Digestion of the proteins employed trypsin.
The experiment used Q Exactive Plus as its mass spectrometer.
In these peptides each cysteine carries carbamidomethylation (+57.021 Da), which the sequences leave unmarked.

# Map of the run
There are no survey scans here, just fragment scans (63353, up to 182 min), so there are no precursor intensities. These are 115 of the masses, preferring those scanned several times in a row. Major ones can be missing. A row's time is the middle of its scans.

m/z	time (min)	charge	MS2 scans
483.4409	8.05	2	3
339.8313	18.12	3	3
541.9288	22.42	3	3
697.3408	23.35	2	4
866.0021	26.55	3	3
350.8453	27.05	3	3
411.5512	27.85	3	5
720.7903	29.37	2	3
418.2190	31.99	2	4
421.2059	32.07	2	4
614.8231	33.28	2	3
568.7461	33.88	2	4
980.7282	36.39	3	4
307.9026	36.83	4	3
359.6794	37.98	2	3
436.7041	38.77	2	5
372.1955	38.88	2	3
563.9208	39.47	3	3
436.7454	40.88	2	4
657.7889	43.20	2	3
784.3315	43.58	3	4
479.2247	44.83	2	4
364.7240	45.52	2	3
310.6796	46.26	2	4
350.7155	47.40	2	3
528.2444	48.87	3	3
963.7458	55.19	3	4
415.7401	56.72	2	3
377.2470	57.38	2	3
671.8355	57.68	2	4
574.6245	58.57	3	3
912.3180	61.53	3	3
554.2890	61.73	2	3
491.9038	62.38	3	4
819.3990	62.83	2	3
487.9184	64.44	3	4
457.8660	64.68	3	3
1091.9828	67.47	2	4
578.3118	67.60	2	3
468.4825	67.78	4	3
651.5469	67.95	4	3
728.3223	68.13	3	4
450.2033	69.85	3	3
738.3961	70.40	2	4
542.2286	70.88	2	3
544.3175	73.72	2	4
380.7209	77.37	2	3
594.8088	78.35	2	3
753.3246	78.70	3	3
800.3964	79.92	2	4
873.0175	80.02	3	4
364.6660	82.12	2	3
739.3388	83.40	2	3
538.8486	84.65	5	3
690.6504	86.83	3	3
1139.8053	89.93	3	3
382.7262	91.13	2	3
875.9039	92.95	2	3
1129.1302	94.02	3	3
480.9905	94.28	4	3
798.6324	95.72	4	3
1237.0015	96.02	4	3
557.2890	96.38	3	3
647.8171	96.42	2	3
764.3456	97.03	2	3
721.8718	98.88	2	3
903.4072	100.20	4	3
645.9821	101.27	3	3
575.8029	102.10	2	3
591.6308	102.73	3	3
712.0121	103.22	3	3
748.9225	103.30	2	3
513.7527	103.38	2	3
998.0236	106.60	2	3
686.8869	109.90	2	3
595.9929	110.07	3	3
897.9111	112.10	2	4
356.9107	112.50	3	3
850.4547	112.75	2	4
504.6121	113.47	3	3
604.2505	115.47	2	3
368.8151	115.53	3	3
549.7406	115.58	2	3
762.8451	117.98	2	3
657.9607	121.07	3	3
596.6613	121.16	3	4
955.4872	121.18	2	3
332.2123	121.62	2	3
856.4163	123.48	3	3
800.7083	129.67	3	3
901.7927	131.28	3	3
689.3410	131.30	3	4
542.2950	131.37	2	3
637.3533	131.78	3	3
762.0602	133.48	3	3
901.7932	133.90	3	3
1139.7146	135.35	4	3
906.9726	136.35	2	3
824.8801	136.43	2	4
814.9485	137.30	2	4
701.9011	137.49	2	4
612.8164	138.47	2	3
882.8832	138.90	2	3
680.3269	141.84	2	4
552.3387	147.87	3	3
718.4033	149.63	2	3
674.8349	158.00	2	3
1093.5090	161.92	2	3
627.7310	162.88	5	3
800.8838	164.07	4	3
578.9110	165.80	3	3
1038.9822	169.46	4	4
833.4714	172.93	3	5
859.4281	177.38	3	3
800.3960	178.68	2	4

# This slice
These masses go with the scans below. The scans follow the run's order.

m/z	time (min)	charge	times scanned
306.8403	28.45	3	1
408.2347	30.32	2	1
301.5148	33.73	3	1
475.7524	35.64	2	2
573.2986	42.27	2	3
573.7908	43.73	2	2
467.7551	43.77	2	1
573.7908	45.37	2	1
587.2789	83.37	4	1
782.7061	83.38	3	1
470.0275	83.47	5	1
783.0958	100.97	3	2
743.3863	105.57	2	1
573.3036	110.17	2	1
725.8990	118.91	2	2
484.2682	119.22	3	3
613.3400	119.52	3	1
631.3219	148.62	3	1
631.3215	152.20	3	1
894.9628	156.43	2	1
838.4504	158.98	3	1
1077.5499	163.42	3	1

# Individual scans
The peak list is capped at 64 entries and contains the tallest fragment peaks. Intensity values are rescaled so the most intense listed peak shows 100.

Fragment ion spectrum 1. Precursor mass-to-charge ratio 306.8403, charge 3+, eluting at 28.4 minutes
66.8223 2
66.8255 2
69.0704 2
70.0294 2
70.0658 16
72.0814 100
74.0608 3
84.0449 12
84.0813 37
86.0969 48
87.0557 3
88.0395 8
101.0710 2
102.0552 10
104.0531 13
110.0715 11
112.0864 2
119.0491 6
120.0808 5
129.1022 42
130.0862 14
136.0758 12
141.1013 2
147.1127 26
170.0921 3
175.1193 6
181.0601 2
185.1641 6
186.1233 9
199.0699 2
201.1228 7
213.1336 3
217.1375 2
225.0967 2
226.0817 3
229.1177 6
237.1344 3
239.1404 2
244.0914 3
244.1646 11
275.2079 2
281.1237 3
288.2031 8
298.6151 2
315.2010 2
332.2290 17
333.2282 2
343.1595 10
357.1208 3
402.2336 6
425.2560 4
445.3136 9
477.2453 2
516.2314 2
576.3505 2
Candidate: VENMIGKK, near certain, 99%
Ion assignments:
y1+	147.1127
y1++	74.0608
y2+	275.2079
y3+	332.2290
y4+	445.3136
y5+	576.3505
b2+	229.1177
b3+	343.1595
y1-H2O+	129.1022
y1-NH3+	130.0862
y3-NH3+	315.2010
a2+	201.1228
internal GK	186.1233
internal EN-H2O	226.0817
internal EN	244.0914
V immonium	72.0814
E-H2O immonium	84.0449
K-NH3 immonium	84.0813
L/I immonium	86.0969
N immonium	87.0557
E immonium	102.0552
M immonium	104.0531

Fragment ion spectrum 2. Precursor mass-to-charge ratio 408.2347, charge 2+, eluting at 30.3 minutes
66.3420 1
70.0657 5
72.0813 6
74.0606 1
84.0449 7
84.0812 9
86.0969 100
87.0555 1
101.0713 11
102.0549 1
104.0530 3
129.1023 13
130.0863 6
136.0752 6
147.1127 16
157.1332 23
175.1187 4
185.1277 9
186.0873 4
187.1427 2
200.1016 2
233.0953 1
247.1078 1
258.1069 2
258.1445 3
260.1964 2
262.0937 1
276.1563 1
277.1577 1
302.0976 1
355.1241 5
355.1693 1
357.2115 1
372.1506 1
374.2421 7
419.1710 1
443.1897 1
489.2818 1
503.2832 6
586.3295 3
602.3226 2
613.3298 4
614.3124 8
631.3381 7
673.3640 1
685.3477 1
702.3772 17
Candidate: LAQENLK, near certain, 99%
Ion assignments:
y1+	147.1127
y2+	260.1964
y3+	374.2421
y4+	503.2832
y5+	631.3381
y6+	702.3772
b2+	185.1277
y1-H2O+	129.1023
y1-NH3+	130.0863
y3-NH3+	357.2115
y5-H2O+	613.3298
y5-NH3+	614.3124
y6-NH3+	685.3477
a2+	157.1332
internal AQ	200.1016
internal QE	258.1069
internal QEN	372.1506
internal AQEN	443.1897
E-H2O immonium	84.0449
K-NH3 immonium	84.0812
L/I immonium	86.0969
N immonium	87.0555
Q immonium	101.0713
E immonium	102.0549

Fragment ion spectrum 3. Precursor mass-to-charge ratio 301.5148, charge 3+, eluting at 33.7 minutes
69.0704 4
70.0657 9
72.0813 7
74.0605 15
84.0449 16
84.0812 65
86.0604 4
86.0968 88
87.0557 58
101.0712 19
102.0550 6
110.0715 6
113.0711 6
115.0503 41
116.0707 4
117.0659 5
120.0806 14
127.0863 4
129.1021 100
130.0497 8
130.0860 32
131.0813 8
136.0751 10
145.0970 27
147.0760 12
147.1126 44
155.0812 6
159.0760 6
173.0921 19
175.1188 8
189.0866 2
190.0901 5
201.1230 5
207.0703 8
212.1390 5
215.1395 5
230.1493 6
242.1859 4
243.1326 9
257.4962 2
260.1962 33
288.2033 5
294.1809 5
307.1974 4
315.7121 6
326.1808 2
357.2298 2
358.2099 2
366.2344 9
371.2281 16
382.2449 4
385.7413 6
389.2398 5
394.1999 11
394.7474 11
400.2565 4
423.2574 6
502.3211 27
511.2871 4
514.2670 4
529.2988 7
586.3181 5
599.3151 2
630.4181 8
Candidate: GGGTKLEIK, near certain, 99%
Ion assignments:
y1+	147.1126
y1++	74.0605
y2+	260.1962
y3+	389.2398
y4+	502.3211
y5+	630.4181
y5++	315.7121
y6++	366.2344
y7++	394.7474
y8++	423.2574
b2+	115.0503
y1-H2O+	129.1021
y1-NH3+	130.0860
y2-H2O+	242.1859
y3-H2O+	371.2281
y5-NH3++	307.1974
y6-H2O++	357.2298
y7-H2O++	385.7413
a2+	87.0557
internal GT-CO	131.0813
internal GT	159.0760
internal TK-H2O	212.1390
internal LE-CO	215.1395
internal TK	230.1493
internal LE	243.1326
internal GTKL	400.2565
E-H2O immonium	84.0449
K-NH3 immonium	84.0812
L/I immonium	86.0968
E immonium	102.0550

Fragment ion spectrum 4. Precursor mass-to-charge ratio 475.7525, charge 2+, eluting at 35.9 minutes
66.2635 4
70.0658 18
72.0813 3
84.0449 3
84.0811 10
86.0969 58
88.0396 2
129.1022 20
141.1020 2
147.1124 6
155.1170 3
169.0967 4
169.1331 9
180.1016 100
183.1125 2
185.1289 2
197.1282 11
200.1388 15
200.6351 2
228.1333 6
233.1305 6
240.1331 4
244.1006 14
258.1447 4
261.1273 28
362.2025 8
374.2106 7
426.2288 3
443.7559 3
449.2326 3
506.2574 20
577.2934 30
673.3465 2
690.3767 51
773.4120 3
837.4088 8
Candidate: LM[Oxidation]LAGSSQK, near certain, 99%
Ion assignments:
y1+	147.1124
y3+	362.2025
y4+	449.2326
y5+	506.2574
y6+	577.2934
y7+	690.3767
y8+	837.4088
b2+	261.1273
b3+	374.2106
y1-H2O+	129.1022
y2-NH3+	258.1447
y7-NH3+	673.3465
y8-CH4SO+	773.4120
b2-CH4SO+	197.1282
a2+	233.1305
p-CH4SO++	443.7559
internal LA	185.1289
Q-NH3 immonium	84.0449
K-NH3 immonium	84.0811
L/I immonium	86.0969

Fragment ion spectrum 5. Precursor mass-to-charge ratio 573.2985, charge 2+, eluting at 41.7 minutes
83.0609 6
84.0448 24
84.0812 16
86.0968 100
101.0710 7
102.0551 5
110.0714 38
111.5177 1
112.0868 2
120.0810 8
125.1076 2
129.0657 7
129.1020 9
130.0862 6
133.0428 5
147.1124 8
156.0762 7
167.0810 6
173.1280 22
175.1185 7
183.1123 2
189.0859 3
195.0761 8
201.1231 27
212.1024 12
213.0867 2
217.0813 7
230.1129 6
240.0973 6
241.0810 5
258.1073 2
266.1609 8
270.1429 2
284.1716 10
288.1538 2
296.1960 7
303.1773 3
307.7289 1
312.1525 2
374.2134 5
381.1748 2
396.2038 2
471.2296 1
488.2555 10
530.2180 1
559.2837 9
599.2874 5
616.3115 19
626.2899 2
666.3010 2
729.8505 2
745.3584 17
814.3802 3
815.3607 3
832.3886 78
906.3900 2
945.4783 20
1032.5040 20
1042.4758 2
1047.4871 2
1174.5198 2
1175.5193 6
Candidate: LSISEQNAQR, near certain, 99%
Ion assignments:
y1+	175.1185
y2+	303.1773
y3+	374.2134
y4+	488.2555
y5+	616.3115
y6+	745.3584
y7+	832.3886
y8+	945.4783
y9+	1032.5040
b2+	201.1231
y4-NH3+	471.2296
y5-NH3+	599.2874
y7-H2O+	814.3802
y7-NH3+	815.3607
b2-H2O+	183.1123
b3-H2O+	296.1960
a2+	173.1280
internal SE-CO	189.0859
internal SE	217.0813
internal EQ-CO	230.1129
internal EQ-H2O	240.0973
internal EQ	258.1073
internal SIS-H2O	270.1429
internal SIS	288.1538
E-H2O immonium	84.0448
L/I immonium	86.0968
Q immonium	101.0710
E immonium	102.0551
R-NH3 immonium	112.0868

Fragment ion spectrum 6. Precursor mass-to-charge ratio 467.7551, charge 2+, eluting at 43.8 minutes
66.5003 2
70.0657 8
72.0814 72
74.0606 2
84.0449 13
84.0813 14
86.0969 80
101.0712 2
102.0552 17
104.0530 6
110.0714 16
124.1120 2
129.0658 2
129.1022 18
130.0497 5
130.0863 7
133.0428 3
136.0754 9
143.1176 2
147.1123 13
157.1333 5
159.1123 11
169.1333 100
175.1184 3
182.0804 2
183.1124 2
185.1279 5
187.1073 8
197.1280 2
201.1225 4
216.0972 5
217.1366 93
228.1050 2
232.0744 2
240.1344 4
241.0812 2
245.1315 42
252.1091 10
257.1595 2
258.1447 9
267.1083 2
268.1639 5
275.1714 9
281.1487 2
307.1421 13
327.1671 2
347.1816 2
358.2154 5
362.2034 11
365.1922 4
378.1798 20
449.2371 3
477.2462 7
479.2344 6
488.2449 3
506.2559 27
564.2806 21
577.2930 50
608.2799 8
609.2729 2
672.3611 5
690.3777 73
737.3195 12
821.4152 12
Against scan 4, the neutral mass is about 15.99 Da lighter. Recurring here: that scan's y1+, y3+, y4+, y5+, y6+ and y7+. Moved by the same mass: scan 4's b2+ to 245.1315, b3+ to 358.2154, y8+ to 821.4152.
Candidate: LMLAGSSQK, near certain, 99%
Ion assignments:
y1+	147.1123
y2+	275.1714
y3+	362.2034
y4+	449.2371
y5+	506.2559
y6+	577.2930
y7+	690.3777
y8+	821.4152
b2+	245.1315
b3+	358.2154
y1-H2O+	129.1022
y1-NH3+	130.0863
y2-H2O+	257.1595
y2-NH3+	258.1447
y5-H2O+	488.2449
y7-H2O+	672.3611
a2+	217.1366
internal AG	129.0658
internal LA-CO	157.1333
internal LA	185.1279
internal SQ	216.0972
Q-NH3 immonium	84.0449
K-NH3 immonium	84.0813
L/I immonium	86.0969
Q immonium	101.0712
M immonium	104.0530

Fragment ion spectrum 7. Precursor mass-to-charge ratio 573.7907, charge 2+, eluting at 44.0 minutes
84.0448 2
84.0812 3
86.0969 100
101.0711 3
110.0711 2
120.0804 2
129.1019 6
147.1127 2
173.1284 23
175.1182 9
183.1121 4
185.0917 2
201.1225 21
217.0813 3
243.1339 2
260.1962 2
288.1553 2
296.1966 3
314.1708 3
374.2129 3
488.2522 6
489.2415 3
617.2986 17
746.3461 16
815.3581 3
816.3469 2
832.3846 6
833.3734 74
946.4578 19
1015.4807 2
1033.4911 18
Relative to scan 5, this peptide measures about 0.98 Da heavier. Shared peaks include scan 5's b2+, y1+ and y3+. Moved by the same mass: scan 5's y4+ to 489.2415, y5+ to 617.2986, y6+ to 746.3461, y7+ to 833.3734, y8+ to 946.4578.
Candidate: LSISEQN[Deamidated]AQR, toss-up, 55% or LSISEQ[Deamidated]NAQR, toss-up, 40%
The fragments leave the site open.
Ion assignments (first sequence):
y1+	175.1182
y3+	374.2129
y4+	489.2415
y5+	617.2986
y6+	746.3461
y7+	833.3734
y8+	946.4578
y9+	1033.4911
b2+	201.1225
y7-H2O+	815.3581
y7-NH3+	816.3469
y9-H2O+	1015.4807
b2-H2O+	183.1121
b3-H2O+	296.1966
a2+	173.1284
internal SE	217.0813
internal SIS	288.1553
E-H2O immonium	84.0448
L/I immonium	86.0969
Q immonium	101.0711

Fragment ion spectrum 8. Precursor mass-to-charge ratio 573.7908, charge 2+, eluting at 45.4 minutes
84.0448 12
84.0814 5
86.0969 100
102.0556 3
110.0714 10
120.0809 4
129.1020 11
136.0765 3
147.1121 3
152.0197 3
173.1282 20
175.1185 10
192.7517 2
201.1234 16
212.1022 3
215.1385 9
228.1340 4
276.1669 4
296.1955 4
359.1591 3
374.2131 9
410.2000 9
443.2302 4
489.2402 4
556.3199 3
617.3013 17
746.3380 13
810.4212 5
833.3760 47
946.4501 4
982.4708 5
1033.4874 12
Compared with scan 5, this peptide measures about 0.98 Da heavier. The peaks in common include scan 5's b2+, y1+ and y3+. Moved by the same mass: that scan's y4+ to 489.2402, y5+ to 617.3013, y6+ to 746.3380, y7+ to 833.3760, y8+ to 946.4501.
Candidate: LSISEQN[Deamidated]AQR, very likely, 95%
Ion assignments:
y1+	175.1185
y3+	374.2131
y4+	489.2402
y5+	617.3013
y6+	746.3380
y7+	833.3760
y8+	946.4501
y9+	1033.4874
b2+	201.1234
b3-H2O+	296.1955
a2+	173.1282
E-H2O immonium	84.0448
L/I immonium	86.0969
E immonium	102.0556

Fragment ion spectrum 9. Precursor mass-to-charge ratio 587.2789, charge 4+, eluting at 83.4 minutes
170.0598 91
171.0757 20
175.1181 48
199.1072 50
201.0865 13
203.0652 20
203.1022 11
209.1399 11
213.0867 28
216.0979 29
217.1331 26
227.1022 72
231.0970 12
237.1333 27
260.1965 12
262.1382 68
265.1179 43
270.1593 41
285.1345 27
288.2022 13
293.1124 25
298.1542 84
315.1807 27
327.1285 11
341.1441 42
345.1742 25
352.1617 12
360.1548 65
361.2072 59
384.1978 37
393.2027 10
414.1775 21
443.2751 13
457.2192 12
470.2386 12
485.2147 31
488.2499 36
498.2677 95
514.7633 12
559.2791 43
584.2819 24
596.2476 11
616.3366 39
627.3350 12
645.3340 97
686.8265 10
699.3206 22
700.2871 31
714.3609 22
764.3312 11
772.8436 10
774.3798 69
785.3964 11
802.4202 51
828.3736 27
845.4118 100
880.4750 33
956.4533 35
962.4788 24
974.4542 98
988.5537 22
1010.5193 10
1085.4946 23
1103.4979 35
Candidate: WKKPFDPENTEEAEFHVDK, near certain, 99%
Ion assignments:
y2+	262.1382
y3+	361.2072
y4+	498.2677
y5+	645.3340
y6+	774.3798
y7+	845.4118
y8+	974.4542
y9+	1103.4979
y13++	772.8436
b2+	315.1807
b3+	443.2751
b6+	802.4202
b8++	514.7633
b11++	686.8265
y8-H2O+	956.4533
y9-H2O+	1085.4946
y13-NH3++	764.3312
b2-NH3+	298.1542
b6-NH3+	785.3964
b6-NH3++	393.2027
internal PE-CO	199.1072
internal EA	201.0865
internal TE-CO	203.1022
internal HV-CO	209.1399
internal DP	213.0867
internal NT	216.0979
internal PE	227.1022
internal TE	231.0970
internal HV	237.1333
internal FH	285.1345
internal PEN	341.1441
internal HVD	352.1617
internal PFD	360.1548
internal EFH	414.1775
internal AEFH	485.2147
internal KPFD	488.2499
internal PFDPEN	700.2871

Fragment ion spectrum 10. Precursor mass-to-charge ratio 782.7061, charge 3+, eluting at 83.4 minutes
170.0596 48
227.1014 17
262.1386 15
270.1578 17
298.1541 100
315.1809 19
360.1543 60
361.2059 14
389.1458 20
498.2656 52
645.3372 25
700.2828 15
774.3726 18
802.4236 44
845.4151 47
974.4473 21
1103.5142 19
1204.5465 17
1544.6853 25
The same neutral mass as scan 9, at another charge and at about the same time. Shared peaks include that scan's b6+, y2+, y3+, y4+, y5+, y6+, y7+ and y8+.
Candidate: WKKPFDPENTEEAEFHVDK, near certain, 99%
Ion assignments:
y2+	262.1386
y3+	361.2059
y4+	498.2656
y5+	645.3372
y6+	774.3726
y7+	845.4151
y8+	974.4473
y10+	1204.5465
y13+	1544.6853
b2+	315.1809
b6+	802.4236
b2-NH3+	298.1541
internal PE	227.1014
internal PFD	360.1543

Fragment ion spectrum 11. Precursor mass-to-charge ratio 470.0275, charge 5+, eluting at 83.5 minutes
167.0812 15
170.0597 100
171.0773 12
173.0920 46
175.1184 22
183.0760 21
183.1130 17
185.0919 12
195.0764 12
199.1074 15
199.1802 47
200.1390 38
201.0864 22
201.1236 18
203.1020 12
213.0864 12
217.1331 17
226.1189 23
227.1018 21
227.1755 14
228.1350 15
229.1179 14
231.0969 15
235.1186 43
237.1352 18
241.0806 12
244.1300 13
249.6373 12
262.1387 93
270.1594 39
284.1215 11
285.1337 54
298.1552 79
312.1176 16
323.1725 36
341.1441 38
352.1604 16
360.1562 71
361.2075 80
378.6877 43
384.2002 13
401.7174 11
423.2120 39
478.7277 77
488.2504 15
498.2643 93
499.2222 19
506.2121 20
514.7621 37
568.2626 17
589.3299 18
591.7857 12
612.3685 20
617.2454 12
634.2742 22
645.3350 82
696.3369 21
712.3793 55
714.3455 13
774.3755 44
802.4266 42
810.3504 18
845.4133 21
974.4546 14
The same neutral mass as scan 10, at another charge and at about the same time. Recurring here: that scan's b6+, y2+, y3+, y4+, y5+, y6+, y7+ and y8+.
Candidate: WKKPFDPENTEEAEFHVDK, near certain, 99%
Ion assignments:
y2+	262.1387
y3+	361.2075
y4+	498.2643
y4++	249.6373
y5+	645.3350
y5++	323.1725
y6+	774.3755
y7+	845.4133
y7++	423.2120
y8+	974.4546
b6+	802.4266
b6++	401.7174
b8++	514.7621
y2-H2O+	244.1300
y6-H2O++	378.6877
y8-H2O++	478.7277
b2-NH3+	298.1552
internal EA-CO	173.0920
internal EA-H2O	183.0760
internal DP-CO	185.0919
internal PE-CO	199.1074
internal EA	201.0864
internal TE-CO	203.1020
internal DP	213.0864
internal PE	227.1018
internal TE	231.0969
internal HV	237.1352
internal FH	285.1337
internal PEN	341.1441
internal HVD	352.1604
internal PFD	360.1562
internal FHV	384.2002
internal KPFD	488.2504

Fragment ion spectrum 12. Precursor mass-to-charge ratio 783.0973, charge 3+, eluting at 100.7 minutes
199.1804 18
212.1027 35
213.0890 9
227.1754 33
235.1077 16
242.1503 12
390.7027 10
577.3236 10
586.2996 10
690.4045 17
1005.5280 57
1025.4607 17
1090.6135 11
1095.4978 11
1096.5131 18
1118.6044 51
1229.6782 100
Candidate: KISCPPPPQIPNTQVIETTVK, very likely, 90%
Ion assignments:
y5+	577.3236
y6+	690.4045
y11+	1229.6782
b5+	586.2996
b7++	390.7027
b9+	1005.5280
b10+	1118.6044
a10+	1090.6135
internal PN	212.1027
internal QI	242.1503

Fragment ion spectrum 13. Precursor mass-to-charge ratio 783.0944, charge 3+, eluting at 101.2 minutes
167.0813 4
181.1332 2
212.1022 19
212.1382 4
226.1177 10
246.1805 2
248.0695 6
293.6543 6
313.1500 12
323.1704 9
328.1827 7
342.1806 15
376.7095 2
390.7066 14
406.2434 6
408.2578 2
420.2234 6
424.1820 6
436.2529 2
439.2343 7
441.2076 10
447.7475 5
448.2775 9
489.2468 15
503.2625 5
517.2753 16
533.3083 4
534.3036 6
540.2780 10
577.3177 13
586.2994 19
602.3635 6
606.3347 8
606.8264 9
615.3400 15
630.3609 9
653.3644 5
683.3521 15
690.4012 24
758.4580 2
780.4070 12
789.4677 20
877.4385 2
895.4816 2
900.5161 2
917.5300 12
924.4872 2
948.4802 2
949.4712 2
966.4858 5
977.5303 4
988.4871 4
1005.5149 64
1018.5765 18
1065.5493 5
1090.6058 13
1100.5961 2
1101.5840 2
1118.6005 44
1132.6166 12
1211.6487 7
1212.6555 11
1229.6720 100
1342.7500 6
The same precursor as scan 12. Shared peaks include scan 12's b5+, b7++, b9+, b10+, y5+, y6+ and y11+.
Candidate: KISCPPPPQIPNTQVIETTVK, near certain, 99%
Ion assignments:
y2+	246.1805
y4+	448.2775
y5+	577.3177
y6+	690.4012
y7+	789.4677
y8+	917.5300
y9+	1018.5765
y10+	1132.6166
y11+	1229.6720
y11++	615.3400
y12+	1342.7500
b4+	489.2468
b5+	586.2994
b5++	293.6543
b6+	683.3521
b6++	342.1806
b7+	780.4070
b7++	390.7066
b8++	439.2343
b9+	1005.5149
b9++	503.2625
b10+	1118.6005
y11-NH3+	1212.6555
y11-H2O++	606.3347
y11-NH3++	606.8264
b9-NH3+	988.4871
b10-H2O+	1100.5961
b10-NH3+	1101.5840
a10+	1090.6058
internal PN	212.1022
internal PQ	226.1177
internal SC	248.0695
internal PNT	313.1500
internal PPQ	323.1704
internal PPPQ	420.2234
internal PPQI	436.2529
internal PNTQ	441.2076
internal PPPPQ	517.2753
internal PPPQI	533.3083
internal PNTQV	540.2780
internal PPPPQI	630.3609
internal PNTQVI	653.3644

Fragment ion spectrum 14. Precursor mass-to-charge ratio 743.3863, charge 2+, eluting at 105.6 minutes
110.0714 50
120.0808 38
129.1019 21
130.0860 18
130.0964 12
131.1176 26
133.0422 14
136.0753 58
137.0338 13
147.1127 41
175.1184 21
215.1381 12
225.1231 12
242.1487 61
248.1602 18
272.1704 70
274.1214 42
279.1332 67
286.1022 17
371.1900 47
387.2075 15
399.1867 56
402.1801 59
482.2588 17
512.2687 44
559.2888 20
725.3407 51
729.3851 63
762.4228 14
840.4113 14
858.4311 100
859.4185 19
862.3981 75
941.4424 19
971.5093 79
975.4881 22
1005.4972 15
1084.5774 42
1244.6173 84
Candidate: LQCLIEGLSAEPR, very likely, 90%
Ion assignments:
y1+	175.1184
y2+	272.1704
y7+	729.3851
y8+	858.4311
y9+	971.5093
y11+	1244.6173
b2+	242.1487
b3+	402.1801
y8-H2O+	840.4113
b2-NH3+	225.1231
internal CLI	387.2075
C(cam) immonium	133.0422

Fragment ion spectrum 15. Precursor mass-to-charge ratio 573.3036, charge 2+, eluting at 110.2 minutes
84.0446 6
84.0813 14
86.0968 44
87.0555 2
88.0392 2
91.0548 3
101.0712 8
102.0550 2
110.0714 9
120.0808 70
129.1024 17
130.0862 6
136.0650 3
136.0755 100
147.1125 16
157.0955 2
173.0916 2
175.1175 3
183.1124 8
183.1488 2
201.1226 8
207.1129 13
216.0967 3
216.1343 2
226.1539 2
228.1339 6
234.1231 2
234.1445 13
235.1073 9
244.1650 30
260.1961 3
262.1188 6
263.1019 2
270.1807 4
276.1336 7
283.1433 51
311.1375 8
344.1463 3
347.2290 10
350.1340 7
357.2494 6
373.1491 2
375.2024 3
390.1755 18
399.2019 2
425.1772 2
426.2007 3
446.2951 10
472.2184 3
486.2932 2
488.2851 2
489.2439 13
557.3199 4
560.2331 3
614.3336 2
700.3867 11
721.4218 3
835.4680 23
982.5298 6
Candidate: YFNFQVISK, near certain, 99%
Ion assignments:
y1+	147.1125
y2+	234.1445
y3+	347.2290
y4+	446.2951
y6+	721.4218
y7+	835.4680
y8+	982.5298
b2+	311.1375
b3+	425.1772
y1-H2O+	129.1024
y1-NH3+	130.0862
y2-H2O+	216.1343
y5-NH3+	557.3199
a2+	283.1433
internal IS-H2O	183.1124
internal IS	201.1226
internal QV	228.1339
internal FN-CO	234.1231
internal FN	262.1188
internal FQ	276.1336
internal FQV	375.2024
internal NFQ	390.1755
internal FQVI	488.2851
internal NFQV	489.2439
Q-NH3 immonium	84.0446
K-NH3 immonium	84.0813
L/I immonium	86.0968
N immonium	87.0555
Q immonium	101.0712
F immonium	120.0808
Y immonium	136.0755

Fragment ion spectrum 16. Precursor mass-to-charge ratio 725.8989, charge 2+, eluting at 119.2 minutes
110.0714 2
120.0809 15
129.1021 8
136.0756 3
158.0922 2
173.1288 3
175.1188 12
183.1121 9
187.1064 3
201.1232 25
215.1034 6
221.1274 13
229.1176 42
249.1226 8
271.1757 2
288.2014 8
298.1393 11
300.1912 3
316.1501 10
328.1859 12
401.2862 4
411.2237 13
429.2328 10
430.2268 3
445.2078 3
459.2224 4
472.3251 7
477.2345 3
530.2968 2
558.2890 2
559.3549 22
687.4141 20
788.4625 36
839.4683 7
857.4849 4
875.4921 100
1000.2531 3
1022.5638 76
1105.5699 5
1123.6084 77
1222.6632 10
Candidate: LDVTFSTQSALLR, near certain, 99%
Ion assignments:
y1+	175.1188
y2+	288.2014
y3+	401.2862
y4+	472.3251
y5+	559.3549
y6+	687.4141
y7+	788.4625
y8+	875.4921
y9+	1022.5638
y10+	1123.6084
b2+	229.1176
b3+	328.1859
b4+	429.2328
y1-NH3+	158.0922
y2-NH3+	271.1757
y8-H2O+	857.4849
b4-H2O+	411.2237
b5-H2O+	558.2890
a2+	201.1232
a3+	300.1912
internal DV-CO	187.1064
internal DV	215.1034
internal TF-CO	221.1274
internal TF	249.1226
internal DVT-H2O	298.1393
internal DVT	316.1501
F immonium	120.0809

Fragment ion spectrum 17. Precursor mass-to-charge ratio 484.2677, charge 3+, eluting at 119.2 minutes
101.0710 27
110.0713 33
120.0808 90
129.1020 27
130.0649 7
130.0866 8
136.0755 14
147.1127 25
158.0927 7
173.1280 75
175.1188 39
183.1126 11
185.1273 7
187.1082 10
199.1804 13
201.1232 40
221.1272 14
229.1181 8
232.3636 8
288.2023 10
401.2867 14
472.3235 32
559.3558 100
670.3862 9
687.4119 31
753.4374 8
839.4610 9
The same neutral mass as scan 16, at another charge and at about the same time. Shared peaks include scan 16's b2+, y1+, y2+, y3+, y4+, y5+ and y6+.
Candidate: LDVTFSTQSALLR, near certain, 99%
Ion assignments:
y1+	175.1188
y2+	288.2023
y3+	401.2867
y4+	472.3235
y5+	559.3558
y6+	687.4119
b2+	229.1181
y1-NH3+	158.0927
y6-NH3+	670.3862
a2+	201.1232
internal AL	185.1273
Q immonium	101.0710
F immonium	120.0808

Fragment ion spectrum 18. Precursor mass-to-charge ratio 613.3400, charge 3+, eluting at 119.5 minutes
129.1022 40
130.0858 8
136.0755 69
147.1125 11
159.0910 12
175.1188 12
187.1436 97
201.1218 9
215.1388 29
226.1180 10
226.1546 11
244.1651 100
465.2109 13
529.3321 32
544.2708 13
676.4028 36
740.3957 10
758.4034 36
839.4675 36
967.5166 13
Candidate: TLDKVNSLQYFATLPK, near certain, 99%
Ion assignments:
y1+	147.1125
y2+	244.1651
y5+	529.3321
y6+	676.4028
y7+	839.4675
y8+	967.5166
b2+	215.1388
b7+	758.4034
y1-H2O+	129.1022
y1-NH3+	130.0858
y2-H2O+	226.1546
b7-H2O+	740.3957
a2+	187.1436
internal SL	201.1218
Y immonium	136.0755

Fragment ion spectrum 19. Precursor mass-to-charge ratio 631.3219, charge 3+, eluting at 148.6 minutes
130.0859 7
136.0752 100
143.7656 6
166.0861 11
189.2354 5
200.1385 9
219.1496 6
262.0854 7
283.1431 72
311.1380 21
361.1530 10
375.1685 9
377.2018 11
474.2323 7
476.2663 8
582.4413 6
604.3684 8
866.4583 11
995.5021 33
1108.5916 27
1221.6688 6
Candidate: YFVM[Oxidation]NLIEDFKVTEK, near certain, 99%
Ion assignments:
y3+	377.2018
y4+	476.2663
y5+	604.3684
y7+	866.4583
y8+	995.5021
y9+	1108.5916
y10+	1221.6688
b2+	311.1380
y1-NH3+	130.0859
a2+	283.1431
internal M[Oxidation]N	262.0854
internal VM[Oxidation]N	361.1530
internal M[Oxidation]NL	375.1685
Y immonium	136.0752

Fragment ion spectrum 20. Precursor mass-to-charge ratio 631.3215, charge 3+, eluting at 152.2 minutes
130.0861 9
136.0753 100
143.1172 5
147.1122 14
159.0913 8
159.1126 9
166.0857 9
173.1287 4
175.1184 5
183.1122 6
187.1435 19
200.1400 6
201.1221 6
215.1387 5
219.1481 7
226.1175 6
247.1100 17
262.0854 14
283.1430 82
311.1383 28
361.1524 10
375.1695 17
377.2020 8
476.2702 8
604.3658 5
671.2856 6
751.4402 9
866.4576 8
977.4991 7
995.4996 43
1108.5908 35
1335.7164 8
Same precursor as scan 19, but 4 min later. The peaks in common include scan 19's b2+, y3+, y4+, y5+, y7+, y8+ and y9+.
Candidate: YFVM[Oxidation]NLIEDFKVTEK, near certain, 99%
Ion assignments:
y1+	147.1122
y3+	377.2020
y4+	476.2702
y5+	604.3658
y6+	751.4402
y7+	866.4576
y8+	995.4996
y9+	1108.5908
y11+	1335.7164
b2+	311.1383
b5+	671.2856
y1-NH3+	130.0861
y8-H2O+	977.4991
a2+	283.1430
internal VT-CO	173.1287
internal VT-H2O	183.1122
internal VT	201.1221
internal VM[Oxidation]	247.1100
internal M[Oxidation]N	262.0854
internal VM[Oxidation]N	361.1524
internal M[Oxidation]NL	375.1695
Y immonium	136.0753

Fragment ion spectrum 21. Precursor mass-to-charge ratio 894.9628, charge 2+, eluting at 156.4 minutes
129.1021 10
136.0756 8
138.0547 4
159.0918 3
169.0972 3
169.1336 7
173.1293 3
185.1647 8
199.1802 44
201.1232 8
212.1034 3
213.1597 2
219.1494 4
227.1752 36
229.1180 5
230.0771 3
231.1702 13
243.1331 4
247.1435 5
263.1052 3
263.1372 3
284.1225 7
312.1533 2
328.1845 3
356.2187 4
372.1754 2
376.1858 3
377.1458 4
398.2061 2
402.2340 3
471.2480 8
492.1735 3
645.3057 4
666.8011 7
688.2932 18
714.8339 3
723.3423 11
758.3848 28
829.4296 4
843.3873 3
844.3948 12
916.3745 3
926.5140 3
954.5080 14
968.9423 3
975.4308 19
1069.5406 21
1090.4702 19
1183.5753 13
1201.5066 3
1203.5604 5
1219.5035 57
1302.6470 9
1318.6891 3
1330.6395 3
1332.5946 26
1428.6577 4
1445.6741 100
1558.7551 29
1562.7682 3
Candidate: ILEDMRPVDNFDLVL, near certain, 99%
Ion assignments:
y2+	231.1702
y11+	1318.6891
y13+	1562.7682
b2+	227.1752
b3+	356.2187
b4+	471.2480
b6+	758.3848
b8+	954.5080
b9+	1069.5406
b10+	1183.5753
b11+	1330.6395
b12+	1445.6741
b12++	723.3423
b13+	1558.7551
b14++	829.4296
y2-H2O+	213.1597
b12-NH3+	1428.6577
b12-NH3++	714.8339
a2+	199.1802
a8+	926.5140
a11+	1302.6470
internal DL-CO	201.1232
internal DL	229.1180
internal DN	230.0771
internal LE	243.1331
internal FD	263.1052
internal PVD	312.1533
internal DLV	328.1845
internal FDL	376.1858
internal DNF	377.1458
internal DNFD	492.1735
internal PVDNFD	688.2932

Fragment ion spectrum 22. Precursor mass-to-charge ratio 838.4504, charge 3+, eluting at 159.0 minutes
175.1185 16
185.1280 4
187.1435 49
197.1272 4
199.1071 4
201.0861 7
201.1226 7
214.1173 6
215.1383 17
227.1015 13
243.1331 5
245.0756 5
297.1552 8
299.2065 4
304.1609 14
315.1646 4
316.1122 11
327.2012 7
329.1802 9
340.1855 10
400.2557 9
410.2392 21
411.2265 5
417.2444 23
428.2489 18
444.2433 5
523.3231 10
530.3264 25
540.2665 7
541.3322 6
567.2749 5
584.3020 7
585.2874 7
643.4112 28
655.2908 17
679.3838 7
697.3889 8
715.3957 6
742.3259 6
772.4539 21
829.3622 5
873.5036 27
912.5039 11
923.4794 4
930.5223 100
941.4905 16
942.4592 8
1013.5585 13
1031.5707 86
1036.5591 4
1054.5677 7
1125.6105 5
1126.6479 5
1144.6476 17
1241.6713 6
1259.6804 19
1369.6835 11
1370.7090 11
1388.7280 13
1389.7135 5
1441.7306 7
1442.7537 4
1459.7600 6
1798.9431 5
Candidate: TIGGVISSPELAEDLTGTEILLER, near certain, 99%
Ion assignments:
y1+	175.1185
y2+	304.1609
y3+	417.2444
y4+	530.3264
y5+	643.4112
y6+	772.4539
y7+	873.5036
y8+	930.5223
y9+	1031.5707
y10+	1144.6476
y11+	1259.6804
y12+	1388.7280
y13+	1459.7600
y16+	1798.9431
b2+	215.1383
b4+	329.1802
b5+	428.2489
b6+	541.3322
b8+	715.3957
b10+	941.4905
b11+	1054.5677
b12+	1125.6105
b14+	1369.6835
y8-H2O+	912.5039
y9-H2O+	1013.5585
y10-H2O+	1126.6479
y11-H2O+	1241.6713
y12-H2O+	1370.7090
b2-H2O+	197.1272
b5-H2O+	410.2392
b6-H2O+	523.3231
b8-H2O+	697.3889
b10-H2O+	923.4794
b11-H2O+	1036.5591
a2+	187.1435
a5+	400.2557
internal LA	185.1280
internal PE-CO	199.1071
internal AE	201.0861
internal IS	201.1226
internal GGV	214.1173
internal PE	227.1015
internal EL	243.1331
internal ED	245.0756
internal AED	316.1122
internal IGGV	327.2012
internal PEL	340.1855
internal PELAE	540.2665
internal PELAED	655.2908

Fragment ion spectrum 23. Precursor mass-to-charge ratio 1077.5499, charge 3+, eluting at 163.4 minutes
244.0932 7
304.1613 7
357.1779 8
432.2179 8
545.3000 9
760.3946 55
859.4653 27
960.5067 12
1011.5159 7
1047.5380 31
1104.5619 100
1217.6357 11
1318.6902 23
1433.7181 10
Candidate: SSSLGQQLNLNLLENWDTLGSTVSQLQER, very likely, 90%
Ion assignments:
y2+	304.1613
y3+	432.2179
y4+	545.3000
y6+	760.3946
y7+	859.4653
y8+	960.5067
y9+	1047.5380
y10+	1104.5619
y11+	1217.6357
y12+	1318.6902
y13+	1433.7181
b3-H2O+	244.0932
b4-H2O+	357.1779
b10-NH3+	1011.5159

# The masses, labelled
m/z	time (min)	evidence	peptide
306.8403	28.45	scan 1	VENMIGKK
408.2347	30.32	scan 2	LAQENLK
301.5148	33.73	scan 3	GGGTKLEIK
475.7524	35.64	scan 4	LM[Oxidation]LAGSSQK
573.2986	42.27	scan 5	LSISEQNAQR
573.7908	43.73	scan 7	LSISEQN[Deamidated]AQR (site uncertain)
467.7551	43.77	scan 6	LMLAGSSQK
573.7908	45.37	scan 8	LSISEQN[Deamidated]AQR
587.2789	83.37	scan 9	WKKPFDPENTEEAEFHVDK
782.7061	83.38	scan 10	WKKPFDPENTEEAEFHVDK
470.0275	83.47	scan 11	WKKPFDPENTEEAEFHVDK
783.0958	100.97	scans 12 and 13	KISCPPPPQIPNTQVIETTVK
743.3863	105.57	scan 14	LQCLIEGLSAEPR
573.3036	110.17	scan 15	YFNFQVISK
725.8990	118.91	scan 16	LDVTFSTQSALLR
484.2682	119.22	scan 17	LDVTFSTQSALLR
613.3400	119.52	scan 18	TLDKVNSLQYFATLPK
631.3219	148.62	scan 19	YFVM[Oxidation]NLIEDFKVTEK
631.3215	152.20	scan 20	YFVM[Oxidation]NLIEDFKVTEK
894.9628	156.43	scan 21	ILEDMRPVDNFDLVL
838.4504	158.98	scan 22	TIGGVISSPELAEDLTGTEILLER
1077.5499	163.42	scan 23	SSSLGQQLNLNLLENWDTLGSTVSQLQER